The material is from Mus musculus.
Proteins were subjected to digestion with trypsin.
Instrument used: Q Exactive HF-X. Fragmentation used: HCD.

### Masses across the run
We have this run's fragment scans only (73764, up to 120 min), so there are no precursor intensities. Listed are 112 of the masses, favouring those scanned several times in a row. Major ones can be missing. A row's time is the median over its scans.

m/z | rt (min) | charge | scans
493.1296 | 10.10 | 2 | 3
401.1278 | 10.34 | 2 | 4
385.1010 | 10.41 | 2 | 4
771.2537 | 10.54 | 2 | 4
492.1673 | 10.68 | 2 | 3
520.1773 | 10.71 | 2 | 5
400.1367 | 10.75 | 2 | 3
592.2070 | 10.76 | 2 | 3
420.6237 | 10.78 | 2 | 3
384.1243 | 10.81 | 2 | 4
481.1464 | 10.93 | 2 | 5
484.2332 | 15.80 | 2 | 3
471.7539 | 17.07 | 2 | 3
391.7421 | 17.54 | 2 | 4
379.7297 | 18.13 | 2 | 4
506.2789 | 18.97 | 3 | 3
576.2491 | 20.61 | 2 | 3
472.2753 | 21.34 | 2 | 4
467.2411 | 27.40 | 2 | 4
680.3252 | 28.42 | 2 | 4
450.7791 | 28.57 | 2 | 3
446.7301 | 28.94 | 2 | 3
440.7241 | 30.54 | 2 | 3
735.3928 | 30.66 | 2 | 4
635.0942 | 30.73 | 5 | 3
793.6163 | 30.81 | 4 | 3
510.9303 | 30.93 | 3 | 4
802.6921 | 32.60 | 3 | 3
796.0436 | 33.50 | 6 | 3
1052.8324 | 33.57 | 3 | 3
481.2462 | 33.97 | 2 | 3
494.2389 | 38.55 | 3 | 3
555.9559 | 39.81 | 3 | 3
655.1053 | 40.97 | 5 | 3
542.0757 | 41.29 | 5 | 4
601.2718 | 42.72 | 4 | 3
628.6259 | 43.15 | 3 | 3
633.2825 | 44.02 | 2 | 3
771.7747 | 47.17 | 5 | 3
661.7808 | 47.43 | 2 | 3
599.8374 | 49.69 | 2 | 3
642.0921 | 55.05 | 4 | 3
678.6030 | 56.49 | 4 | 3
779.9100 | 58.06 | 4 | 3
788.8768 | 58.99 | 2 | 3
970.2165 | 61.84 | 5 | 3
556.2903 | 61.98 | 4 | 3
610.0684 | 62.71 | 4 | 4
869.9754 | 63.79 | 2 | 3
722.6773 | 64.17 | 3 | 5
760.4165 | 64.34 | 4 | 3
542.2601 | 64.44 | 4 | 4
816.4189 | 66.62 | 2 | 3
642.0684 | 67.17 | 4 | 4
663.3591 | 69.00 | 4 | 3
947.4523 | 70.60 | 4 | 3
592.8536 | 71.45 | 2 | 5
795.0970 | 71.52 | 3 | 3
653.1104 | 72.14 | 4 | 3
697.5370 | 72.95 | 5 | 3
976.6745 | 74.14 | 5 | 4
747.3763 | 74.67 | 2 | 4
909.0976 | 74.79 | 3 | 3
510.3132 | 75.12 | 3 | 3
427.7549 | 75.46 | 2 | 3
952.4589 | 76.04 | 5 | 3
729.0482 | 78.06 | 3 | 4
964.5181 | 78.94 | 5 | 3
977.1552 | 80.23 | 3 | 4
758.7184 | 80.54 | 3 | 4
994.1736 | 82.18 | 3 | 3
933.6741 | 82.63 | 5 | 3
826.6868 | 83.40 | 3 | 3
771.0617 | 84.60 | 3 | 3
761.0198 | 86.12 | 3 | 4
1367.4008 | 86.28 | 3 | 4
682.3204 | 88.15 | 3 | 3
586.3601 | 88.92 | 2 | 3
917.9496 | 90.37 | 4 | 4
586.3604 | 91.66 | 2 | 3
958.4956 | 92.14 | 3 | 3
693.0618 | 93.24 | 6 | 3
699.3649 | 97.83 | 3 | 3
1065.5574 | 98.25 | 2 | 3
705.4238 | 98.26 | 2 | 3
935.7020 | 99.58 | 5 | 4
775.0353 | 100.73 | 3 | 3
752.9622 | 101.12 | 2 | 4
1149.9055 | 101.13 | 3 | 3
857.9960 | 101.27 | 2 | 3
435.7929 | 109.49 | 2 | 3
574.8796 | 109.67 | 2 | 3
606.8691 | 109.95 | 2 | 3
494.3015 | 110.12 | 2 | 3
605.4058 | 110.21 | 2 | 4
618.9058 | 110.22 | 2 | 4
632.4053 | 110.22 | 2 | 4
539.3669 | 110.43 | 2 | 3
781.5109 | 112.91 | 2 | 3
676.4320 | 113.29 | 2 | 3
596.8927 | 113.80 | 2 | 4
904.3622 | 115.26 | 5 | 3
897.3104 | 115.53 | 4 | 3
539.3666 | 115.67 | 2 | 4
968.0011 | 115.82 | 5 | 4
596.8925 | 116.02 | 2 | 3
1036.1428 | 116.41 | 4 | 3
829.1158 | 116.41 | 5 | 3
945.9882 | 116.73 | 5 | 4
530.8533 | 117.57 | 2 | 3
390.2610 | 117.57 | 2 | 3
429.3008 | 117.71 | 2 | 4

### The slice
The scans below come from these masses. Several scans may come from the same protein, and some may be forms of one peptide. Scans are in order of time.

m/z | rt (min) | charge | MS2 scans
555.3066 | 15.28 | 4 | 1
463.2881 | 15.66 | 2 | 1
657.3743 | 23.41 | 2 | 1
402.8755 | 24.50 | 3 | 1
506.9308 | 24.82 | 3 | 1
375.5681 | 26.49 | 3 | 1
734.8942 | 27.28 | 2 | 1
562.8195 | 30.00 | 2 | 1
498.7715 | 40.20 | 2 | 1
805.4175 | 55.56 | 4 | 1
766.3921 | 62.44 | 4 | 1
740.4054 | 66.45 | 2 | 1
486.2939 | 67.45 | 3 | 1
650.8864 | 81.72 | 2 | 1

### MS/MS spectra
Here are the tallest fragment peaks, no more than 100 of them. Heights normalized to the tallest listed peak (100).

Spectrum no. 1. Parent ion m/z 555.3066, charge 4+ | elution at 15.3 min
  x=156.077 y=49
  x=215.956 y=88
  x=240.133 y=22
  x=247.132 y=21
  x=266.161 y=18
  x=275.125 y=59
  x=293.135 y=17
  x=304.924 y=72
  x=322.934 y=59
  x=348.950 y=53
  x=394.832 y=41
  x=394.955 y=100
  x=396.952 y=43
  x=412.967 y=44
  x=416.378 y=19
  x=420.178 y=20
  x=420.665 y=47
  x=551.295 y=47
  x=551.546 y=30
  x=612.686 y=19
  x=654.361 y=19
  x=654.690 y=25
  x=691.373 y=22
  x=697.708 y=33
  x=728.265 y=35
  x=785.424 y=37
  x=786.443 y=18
Best candidate: no reliable match

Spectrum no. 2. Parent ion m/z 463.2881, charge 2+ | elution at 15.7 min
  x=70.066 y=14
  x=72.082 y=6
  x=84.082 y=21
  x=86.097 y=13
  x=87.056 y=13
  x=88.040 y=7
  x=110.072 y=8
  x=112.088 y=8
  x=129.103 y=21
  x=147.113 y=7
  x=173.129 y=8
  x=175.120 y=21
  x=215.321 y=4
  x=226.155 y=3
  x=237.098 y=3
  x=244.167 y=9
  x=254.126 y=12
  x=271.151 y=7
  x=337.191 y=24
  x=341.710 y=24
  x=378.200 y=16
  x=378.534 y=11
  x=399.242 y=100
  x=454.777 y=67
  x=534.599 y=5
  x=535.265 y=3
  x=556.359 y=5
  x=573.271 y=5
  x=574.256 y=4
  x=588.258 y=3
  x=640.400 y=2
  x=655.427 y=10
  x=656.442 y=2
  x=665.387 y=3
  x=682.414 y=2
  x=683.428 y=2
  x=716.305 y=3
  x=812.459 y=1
Best candidate: NRVVGRPK
Posterior probability: 98%
Peak labels: parent-NH3 2+ = 454.78 | b6 2+ = 341.71 | imm. K-NH3 = 84.08 | y1-H2O = 129.10 | imm. P = 70.07 | a1 = 87.06 | b2-NH3 = 254.13 | y6 = 655.43 | y2 = 244.17 | imm. R-NH3 = 112.09 | y1 = 147.11 | b2 = 271.15 | imm. V = 72.08 | y5 = 556.36 | y2-H2O = 226.16 | b6-NH3 = 665.39 | b6 = 682.41

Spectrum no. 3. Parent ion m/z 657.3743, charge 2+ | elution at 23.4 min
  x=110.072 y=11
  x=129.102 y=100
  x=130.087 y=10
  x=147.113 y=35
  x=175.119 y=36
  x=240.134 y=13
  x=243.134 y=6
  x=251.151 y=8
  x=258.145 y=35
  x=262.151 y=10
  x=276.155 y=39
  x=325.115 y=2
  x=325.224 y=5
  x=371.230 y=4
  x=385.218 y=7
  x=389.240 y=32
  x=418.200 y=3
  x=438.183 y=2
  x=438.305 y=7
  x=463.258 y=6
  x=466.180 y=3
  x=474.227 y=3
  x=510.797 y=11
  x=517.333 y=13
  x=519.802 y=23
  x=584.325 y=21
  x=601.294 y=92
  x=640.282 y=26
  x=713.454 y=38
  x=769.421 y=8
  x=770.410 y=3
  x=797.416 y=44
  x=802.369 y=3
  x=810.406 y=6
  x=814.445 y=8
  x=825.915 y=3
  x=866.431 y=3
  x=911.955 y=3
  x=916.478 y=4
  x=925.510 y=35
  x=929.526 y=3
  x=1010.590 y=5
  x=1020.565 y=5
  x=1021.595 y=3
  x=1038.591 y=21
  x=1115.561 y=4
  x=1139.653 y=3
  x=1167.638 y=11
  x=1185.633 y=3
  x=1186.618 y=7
Best candidate: VERTDPVKIEK
Posterior probability: 99%
Peak labels: y1-H2O = 129.10 | b5 = 601.29 | b7 = 797.42 | y2 = 276.16 | y6 = 713.45 | y1 = 147.11 | b8 = 925.51 | y2-H2O = 258.15 | y3 = 389.24 | b9 2+ = 519.80 | b9 = 1038.59 | b10 2+ = 584.33 | y4 = 517.33 | b9-H2O 2+ = 510.80 | b10 = 1167.64 | y1-NH3 = 130.09 | a7 = 769.42 | internal PVKI = 438.31 | b3 = 385.22 | b8 2+ = 463.26 | internal IE = 243.13 | internal PVK = 325.22 | y3-H2O = 371.23 | y8 = 929.53

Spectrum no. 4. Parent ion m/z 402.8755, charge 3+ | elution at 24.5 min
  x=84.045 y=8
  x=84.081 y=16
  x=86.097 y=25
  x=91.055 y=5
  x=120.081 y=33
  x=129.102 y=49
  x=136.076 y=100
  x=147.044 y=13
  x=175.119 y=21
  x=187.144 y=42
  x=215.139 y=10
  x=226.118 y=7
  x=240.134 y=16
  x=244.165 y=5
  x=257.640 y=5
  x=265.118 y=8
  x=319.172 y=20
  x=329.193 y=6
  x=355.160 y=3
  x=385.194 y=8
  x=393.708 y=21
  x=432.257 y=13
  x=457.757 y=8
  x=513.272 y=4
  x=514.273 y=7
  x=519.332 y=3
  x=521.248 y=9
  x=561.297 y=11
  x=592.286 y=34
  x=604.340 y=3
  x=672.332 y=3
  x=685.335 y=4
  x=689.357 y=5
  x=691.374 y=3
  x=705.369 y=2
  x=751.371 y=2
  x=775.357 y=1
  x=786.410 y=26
Best candidate: YEKPQELSGR
Posterior probability: 99%
Peak labels: imm. Y = 136.08 | y7 = 786.41 | imm. L/I = 86.10 | y7 2+ = 393.71 | y1 = 175.12 | y3 = 319.17 | imm. K-NH3 = 84.08 | y4 = 432.26 | y5 = 561.30 | y8 2+ = 457.76 | a2 = 265.12 | y7-NH3 2+ = 385.19 | imm. E-H2O = 84.05 | internal PQ = 226.12 | y6 = 689.36 | y9-H2O 2+ = 513.27 | y6-NH3 = 672.33 | internal PQE = 355.16 | b6 = 775.36

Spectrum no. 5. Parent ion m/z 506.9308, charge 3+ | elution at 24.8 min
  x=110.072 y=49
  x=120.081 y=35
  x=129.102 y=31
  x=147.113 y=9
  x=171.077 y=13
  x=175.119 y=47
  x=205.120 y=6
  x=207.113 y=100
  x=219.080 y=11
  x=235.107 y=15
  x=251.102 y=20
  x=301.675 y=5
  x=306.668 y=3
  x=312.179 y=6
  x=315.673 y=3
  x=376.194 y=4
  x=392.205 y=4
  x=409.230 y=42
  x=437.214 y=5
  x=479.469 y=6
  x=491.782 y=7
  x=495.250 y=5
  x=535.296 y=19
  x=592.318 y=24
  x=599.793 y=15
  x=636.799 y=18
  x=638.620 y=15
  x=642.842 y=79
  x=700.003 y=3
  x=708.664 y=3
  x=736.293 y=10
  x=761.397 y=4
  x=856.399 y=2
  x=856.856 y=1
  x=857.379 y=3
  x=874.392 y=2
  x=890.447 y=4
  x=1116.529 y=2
Best candidate: SFTNSSNLTVHRR
Posterior probability: 90%
Peak labels: a2 = 207.11 | y11 2+ = 642.84 | imm. H = 110.07 | y1 = 175.12 | imm. F = 120.08 | y10 2+ = 592.32 | y9 2+ = 535.30 | b2 = 235.11 | y8 2+ = 491.78

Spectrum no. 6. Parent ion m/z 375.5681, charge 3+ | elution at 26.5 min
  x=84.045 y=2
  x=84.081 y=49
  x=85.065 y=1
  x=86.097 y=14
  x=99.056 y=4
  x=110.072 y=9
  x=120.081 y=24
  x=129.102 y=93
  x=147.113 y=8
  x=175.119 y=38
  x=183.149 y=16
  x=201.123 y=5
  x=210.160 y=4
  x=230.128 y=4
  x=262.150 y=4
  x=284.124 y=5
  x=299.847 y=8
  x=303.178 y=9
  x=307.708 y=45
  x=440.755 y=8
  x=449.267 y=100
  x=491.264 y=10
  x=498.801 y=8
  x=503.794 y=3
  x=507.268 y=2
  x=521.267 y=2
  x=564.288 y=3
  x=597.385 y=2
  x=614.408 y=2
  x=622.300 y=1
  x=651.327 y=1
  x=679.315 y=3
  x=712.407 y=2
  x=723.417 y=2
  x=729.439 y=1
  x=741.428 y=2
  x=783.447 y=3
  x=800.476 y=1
Best candidate: KVPADGILRR
Posterior probability: 99%
Peak labels: y8 2+ = 449.27 | imm. K-NH3 = 84.08 | y5 2+ = 307.71 | y1 = 175.12 | imm. L/I = 86.10 | y9 2+ = 498.80 | y8-NH3 2+ = 440.76 | y8 3+ = 299.85 | internal PAD = 284.12 | b2-H2O = 210.16 | y7-NH3 = 783.45 | y6-NH3 = 712.41 | y5 = 614.41 | y5-NH3 = 597.39 | y7 = 800.48 | y6 = 729.44

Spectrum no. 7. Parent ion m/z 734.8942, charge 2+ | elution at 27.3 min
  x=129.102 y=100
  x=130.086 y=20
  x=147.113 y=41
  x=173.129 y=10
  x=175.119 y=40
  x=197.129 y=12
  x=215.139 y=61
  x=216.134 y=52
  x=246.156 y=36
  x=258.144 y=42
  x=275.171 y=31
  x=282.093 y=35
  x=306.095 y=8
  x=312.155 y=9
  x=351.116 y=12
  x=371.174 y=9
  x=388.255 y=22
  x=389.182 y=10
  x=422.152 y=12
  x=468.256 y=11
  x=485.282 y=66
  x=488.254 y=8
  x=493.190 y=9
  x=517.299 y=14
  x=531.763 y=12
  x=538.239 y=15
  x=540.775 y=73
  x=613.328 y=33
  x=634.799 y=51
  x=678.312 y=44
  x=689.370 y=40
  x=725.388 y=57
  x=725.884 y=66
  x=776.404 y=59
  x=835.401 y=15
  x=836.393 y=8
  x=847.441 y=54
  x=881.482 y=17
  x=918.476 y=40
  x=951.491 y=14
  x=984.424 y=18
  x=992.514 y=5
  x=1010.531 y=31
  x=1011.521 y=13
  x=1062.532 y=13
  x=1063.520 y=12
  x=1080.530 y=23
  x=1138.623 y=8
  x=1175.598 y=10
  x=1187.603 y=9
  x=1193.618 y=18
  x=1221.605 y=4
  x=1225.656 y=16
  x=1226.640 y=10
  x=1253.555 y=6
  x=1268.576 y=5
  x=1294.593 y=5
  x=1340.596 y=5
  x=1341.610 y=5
Best candidate: ELSKELNHEIQK via the M+1 peak
Posterior probability: 99%
Peak labels: y1-H2O = 129.10 | b9 2+ = 540.78 | parent-NH3 2+ = 725.88 | a2 = 215.14 | parent-H2O 2+ = 725.39 | internal SK = 216.13 | y2-NH3 = 258.14 | y1 = 147.11 | y10 2+ = 613.33 | y2 = 275.17 | y8 = 1010.53 | b9 = 1080.53 | y3 = 388.26 | y1-NH3 = 130.09 | b10 = 1193.62 | y7 = 881.48 | y10 = 1225.66 | b8 = 951.49 | y4 = 517.30 | b9-H2O = 1062.53 | b9-H2O 2+ = 531.76 | b9-NH3 = 1063.52 | b10-H2O = 1175.60 | b3-H2O = 312.16 | y9 = 1138.62 | y8-H2O = 992.51

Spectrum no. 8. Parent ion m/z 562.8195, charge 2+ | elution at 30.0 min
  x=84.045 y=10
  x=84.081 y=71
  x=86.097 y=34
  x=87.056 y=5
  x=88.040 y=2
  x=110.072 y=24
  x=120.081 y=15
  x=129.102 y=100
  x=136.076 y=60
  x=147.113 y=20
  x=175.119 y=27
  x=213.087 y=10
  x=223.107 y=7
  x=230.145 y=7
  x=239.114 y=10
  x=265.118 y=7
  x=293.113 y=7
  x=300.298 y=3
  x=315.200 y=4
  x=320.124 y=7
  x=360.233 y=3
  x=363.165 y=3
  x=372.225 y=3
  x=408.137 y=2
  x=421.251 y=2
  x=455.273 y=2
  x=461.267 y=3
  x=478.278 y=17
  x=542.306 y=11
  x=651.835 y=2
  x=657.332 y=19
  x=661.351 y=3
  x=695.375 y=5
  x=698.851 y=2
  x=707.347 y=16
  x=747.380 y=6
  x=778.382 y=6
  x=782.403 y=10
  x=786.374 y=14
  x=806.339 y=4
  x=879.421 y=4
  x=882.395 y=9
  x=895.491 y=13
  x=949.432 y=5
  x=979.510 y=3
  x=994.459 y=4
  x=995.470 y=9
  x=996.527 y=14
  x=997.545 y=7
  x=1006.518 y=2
Best candidate: KTLSSFSNLK
Posterior probability: 99%
Peak labels: y1-H2O = 129.10 | imm. K-NH3 = 84.08 | imm. L/I = 86.10 | y1 = 147.11 | imm. F = 120.08 | y9 = 996.53 | y8 = 895.49 | y7 = 782.40 | imm. N = 87.06 | y6 = 695.38 | y4 = 461.27 | y9-NH3 = 979.51

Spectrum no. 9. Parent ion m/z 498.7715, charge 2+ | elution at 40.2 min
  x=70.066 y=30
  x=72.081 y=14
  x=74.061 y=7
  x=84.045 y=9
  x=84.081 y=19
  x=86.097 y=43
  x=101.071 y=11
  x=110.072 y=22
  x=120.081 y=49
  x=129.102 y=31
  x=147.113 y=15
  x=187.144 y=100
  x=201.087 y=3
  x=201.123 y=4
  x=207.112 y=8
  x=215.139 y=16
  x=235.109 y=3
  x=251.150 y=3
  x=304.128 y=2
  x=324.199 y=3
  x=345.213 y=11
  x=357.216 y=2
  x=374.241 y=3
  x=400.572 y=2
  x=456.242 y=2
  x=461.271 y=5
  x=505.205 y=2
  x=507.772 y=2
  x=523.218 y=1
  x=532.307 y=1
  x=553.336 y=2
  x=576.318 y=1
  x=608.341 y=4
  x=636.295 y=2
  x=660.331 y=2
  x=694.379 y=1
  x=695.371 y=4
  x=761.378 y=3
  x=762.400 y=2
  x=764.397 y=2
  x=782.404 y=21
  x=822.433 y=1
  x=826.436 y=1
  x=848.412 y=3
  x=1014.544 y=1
Relative to scan 8, the neutral mass is about 128.10 Da lighter. Shared peaks include scan 8's y1, y4, y6 and y7.
Best candidate: TLSSFSNLK
Posterior probability: 99%
Peak labels: a2 = 187.14 | imm. F = 120.08 | imm. L/I = 86.10 | y1-H2O = 129.10 | y7 = 782.40 | imm. K-NH3 = 84.08 | b2 = 215.14 | y1 = 147.11 | internal SF-CO = 207.11 | a1 = 74.06 | y4 = 461.27 | y6 = 695.37 | y5 = 608.34 | internal LS = 201.12 | internal SF = 235.11 | y3 = 374.24 | y3-NH3 = 357.22 | y7-H2O = 764.40

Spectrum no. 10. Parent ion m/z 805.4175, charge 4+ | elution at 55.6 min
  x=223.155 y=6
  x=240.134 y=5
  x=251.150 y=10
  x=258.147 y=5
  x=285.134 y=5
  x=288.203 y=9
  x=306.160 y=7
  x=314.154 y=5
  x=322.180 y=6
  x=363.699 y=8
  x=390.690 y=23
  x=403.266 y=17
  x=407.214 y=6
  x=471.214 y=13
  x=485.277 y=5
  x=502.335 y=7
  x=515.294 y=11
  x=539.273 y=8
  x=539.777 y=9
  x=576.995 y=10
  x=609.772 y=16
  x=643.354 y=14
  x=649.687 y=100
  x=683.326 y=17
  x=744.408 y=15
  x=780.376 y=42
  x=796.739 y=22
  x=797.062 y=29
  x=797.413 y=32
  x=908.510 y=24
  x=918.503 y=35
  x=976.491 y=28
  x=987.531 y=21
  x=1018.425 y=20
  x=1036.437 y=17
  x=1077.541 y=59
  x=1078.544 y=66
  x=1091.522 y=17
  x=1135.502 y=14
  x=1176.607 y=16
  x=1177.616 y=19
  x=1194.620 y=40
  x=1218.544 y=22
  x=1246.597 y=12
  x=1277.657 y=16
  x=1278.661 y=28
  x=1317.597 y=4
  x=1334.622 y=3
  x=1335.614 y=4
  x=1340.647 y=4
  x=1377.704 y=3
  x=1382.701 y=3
Best candidate: RASSLQTSPGSSSHLSPRPPLGSSLSPWWR
Posterior probability: 60%
Peak labels: y22 2+ = 1194.62 | y16 2+ = 918.50 | y22 3+ = 796.74 | b14-H2O 2+ = 683.33 | b7 = 744.41 | b6 = 643.35 | b13 = 1246.60 | b5 = 515.29 | b7-H2O 2+ = 363.70 | b6 2+ = 322.18 | b8-H2O 2+ = 407.21 | y4-NH3 2+ = 314.15 | b5 2+ = 258.15 | y12 = 1382.70
Further peaks fit a co-eluting peptide: WFHFNDSTVTVTDEETVGKAK [z=3] - y4 = 403.27 | b3 = 471.21 | y5 = 502.34 | y9 = 976.49 | y10 = 1077.54 | y11 = 1176.61 | y12 = 1277.66 | b11 = 1334.62

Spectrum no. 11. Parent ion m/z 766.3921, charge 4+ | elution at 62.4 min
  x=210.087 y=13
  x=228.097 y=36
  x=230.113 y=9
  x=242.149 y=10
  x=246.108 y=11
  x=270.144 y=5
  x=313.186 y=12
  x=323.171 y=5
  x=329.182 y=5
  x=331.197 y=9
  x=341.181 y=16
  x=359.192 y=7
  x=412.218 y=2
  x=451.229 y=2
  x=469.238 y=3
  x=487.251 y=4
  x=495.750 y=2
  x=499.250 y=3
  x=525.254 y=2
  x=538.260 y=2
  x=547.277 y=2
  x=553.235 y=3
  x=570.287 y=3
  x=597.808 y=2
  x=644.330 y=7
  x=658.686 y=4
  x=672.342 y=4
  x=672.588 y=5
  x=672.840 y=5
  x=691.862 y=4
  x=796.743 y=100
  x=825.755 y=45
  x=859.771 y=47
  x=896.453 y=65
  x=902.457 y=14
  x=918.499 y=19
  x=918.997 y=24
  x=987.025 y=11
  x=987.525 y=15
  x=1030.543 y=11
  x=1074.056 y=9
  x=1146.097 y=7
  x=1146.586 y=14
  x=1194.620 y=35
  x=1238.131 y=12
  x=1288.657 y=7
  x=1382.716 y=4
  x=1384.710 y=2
Best candidate: ASSLQTSPGSSSHLSPRPPLGSSLSPWWR
Posterior probability: 99%
Peak labels: y22 3+ = 796.74 | y23 3+ = 825.76 | b3-H2O = 228.10 | y22 2+ = 1194.62 | y16 2+ isotope = 919.00 | y16 2+ = 918.50 | b4-H2O = 341.18 | y17 2+ isotope = 987.53 | y23 2+ = 1238.13 | y17 2+ = 987.03 | y18 2+ = 1030.54 | b3 = 246.11 | internal LQ = 242.15 | a4 = 331.20 | internal QT = 230.11 | y19 2+ = 1074.06 | y21 2+ = 1146.10 | b4 = 359.19 | y4 = 644.33 | y24 2+ = 1288.66 | internal SLQ = 329.18 | y12 2+ = 691.86 | y12 = 1382.72 | b5 = 487.25 | internal PGSSSH = 553.24 | b5-H2O = 469.24 | b6-H2O = 570.29 | y3 = 547.28

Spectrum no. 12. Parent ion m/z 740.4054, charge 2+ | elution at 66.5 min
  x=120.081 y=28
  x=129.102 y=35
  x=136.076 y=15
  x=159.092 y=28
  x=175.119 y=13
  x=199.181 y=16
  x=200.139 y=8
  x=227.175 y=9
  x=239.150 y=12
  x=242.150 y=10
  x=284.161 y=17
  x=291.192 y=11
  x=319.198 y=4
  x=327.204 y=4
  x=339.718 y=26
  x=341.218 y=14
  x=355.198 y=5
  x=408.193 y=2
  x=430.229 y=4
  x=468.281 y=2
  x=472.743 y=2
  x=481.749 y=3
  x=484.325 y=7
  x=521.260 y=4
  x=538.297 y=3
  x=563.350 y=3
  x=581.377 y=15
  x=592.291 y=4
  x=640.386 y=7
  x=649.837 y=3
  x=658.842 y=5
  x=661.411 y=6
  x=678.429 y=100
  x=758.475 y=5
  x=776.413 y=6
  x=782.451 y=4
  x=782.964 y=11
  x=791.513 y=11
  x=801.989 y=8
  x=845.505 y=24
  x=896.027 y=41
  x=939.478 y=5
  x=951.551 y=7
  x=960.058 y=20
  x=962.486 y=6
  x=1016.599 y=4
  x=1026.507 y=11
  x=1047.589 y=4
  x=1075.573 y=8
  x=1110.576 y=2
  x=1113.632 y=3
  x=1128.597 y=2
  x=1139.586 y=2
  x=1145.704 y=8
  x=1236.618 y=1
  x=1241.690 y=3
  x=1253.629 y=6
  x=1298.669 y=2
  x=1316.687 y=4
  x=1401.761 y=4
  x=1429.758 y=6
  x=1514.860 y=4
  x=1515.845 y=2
Best candidate: IINISYALASEASK
Posterior probability: 90%
Peak labels: y1-H2O = 129.10 | a2 = 199.18 | imm. Y = 136.08 | b3 = 341.22 | y10 = 1026.51 | b2 = 227.18 | y8 = 776.41 | y12 = 1253.63 | y9 = 939.48 | y6 = 592.29 | b13-NH3 = 1316.69 | y5 = 521.26 | y11 = 1139.59 | y12-NH3 = 1236.62
Further peaks fit a co-eluting peptide: TSLQTSSTRIPGSIIPPPLVR [z=3] - y1 = 175.12 | b4 = 430.23 | y4 = 484.33 | y5 = 581.38 | y6 = 678.43 | y7 = 791.51 | b9 = 962.49 | b10 = 1075.57 | y11 = 1145.70 | b14 = 1429.76

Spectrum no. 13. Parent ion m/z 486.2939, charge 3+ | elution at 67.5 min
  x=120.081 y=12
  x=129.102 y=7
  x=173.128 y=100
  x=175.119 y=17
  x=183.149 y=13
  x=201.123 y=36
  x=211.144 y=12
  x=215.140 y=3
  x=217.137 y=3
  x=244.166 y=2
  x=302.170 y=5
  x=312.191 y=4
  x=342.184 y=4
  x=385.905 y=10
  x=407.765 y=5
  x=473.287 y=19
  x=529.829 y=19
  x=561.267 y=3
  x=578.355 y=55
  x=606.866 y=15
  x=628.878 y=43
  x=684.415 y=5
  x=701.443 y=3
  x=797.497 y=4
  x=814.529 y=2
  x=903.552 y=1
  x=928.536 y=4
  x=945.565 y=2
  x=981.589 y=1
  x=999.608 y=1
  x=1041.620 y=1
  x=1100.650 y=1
Best candidate: SITPLMLSGIIRR
Posterior probability: 99%
Peak labels: a2 = 173.13 | y10 2+ = 578.36 | y11 2+ = 628.88 | b2 = 201.12 | y8 2+ = 473.29 | y9 2+ = 529.83 | y1 = 175.12 | internal PL-CO = 183.15 | internal PL = 211.14 | y10 3+ = 385.91 | b3 = 302.17 | y7 2+ = 407.77 | y6-NH3 = 684.42 | internal ITP = 312.19 | internal PLM = 342.18 | y7-NH3 = 797.50 | y8-NH3 = 928.54 | y6 = 701.44 | internal IT = 215.14 | y7 = 814.53 | y8 = 945.57 | y9-NH3 = 1041.62

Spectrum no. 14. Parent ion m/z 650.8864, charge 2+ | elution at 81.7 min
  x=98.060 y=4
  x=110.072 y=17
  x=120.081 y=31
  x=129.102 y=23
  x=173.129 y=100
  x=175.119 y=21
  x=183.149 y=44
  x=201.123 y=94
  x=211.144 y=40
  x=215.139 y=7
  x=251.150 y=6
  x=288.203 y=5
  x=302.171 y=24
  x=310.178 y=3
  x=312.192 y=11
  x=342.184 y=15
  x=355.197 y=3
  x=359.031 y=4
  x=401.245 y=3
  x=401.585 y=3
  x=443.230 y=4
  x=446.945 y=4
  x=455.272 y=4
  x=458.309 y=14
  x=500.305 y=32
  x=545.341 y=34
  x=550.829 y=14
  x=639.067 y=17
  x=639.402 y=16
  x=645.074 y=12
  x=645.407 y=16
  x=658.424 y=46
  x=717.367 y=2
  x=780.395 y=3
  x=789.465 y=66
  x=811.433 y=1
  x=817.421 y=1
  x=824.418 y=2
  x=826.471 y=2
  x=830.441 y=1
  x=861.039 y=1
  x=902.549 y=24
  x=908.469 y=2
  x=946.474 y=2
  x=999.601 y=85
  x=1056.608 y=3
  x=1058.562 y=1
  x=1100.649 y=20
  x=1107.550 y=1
Against scan 13, this peptide measures about 156.10 Da lighter. Shared peaks include scan 13's b2, b3 and y1. Moved by the same mass, divided by the ion's charge: scan 13's y6 to 545.34 (y5 here), y7 to 658.42 (y6 here), y8 to 789.47 (y7 here), y10 2+ to 500.31 (y9 2+ here), y11 2+ to 550.83 (y10 2+ here).
Best candidate: SITPLMLSGIIR
Posterior probability: 99%
Peak labels: a2 = 173.13 | b2 = 201.12 | y9 = 999.60 | y7 = 789.47 | y6 = 658.42 | internal PL-CO = 183.15 | internal PL = 211.14 | y5 = 545.34 | y9 2+ = 500.31 | y8 = 902.55 | b3 = 302.17 | y1 = 175.12 | y10 = 1100.65 | internal PLM = 342.18 | y10 2+ = 550.83 | y4 = 458.31 | internal ITP = 312.19 | internal IT = 215.14 | y2 = 288.20 | internal TPLM = 443.23 | internal PLML = 455.27

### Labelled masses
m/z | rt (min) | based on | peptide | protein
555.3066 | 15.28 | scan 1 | unlabelled | -
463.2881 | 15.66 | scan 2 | NRVVGRPK | Kdm2b
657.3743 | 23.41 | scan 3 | VERTDPVKIEK | Znf296
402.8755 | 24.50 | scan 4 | YEKPQELSGR | Kdm2b
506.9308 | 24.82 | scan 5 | SFTNSSNLTVHRR | Znf296
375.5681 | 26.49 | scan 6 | KVPADGILRR | Kdm2b
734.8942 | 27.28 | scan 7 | ELSKELNHEIQK via the M+1 peak | Kdm2b
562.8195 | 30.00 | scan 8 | KTLSSFSNLK | Znf296
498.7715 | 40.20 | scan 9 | TLSSFSNLK | Znf296
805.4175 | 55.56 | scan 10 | RASSLQTSPGSSSHLSPRPPLGSSLSPWWR (uncertain) | Kdm2b, if the peptide is right
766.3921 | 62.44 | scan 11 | ASSLQTSPGSSSHLSPRPPLGSSLSPWWR | Kdm2b
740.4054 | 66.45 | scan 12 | IINISYALASEASK | Plekha7 (or a close relative)
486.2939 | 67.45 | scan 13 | SITPLMLSGIIRR | Kdm2b
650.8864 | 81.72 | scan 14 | SITPLMLSGIIR | Kdm2b

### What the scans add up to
- Scans 2, 4, 6, 7, 11, 13 and 14: 7 peptides of Lysine-specific demethylase 2B (Kdm2b, Q6P1G2). These scans cover residues 552-559, 757-766, 779-788, 791-819, 922-933 and 1085-1097 of its 1309 residues. Scan 10 may belong here too.
- Scans 3, 5, 8 and 9: 4 peptides of Zinc finger protein 296 (Znf296, E9Q6W4). These scans cover residues 219-228, 339-349 and 368-380 of its 445 residues.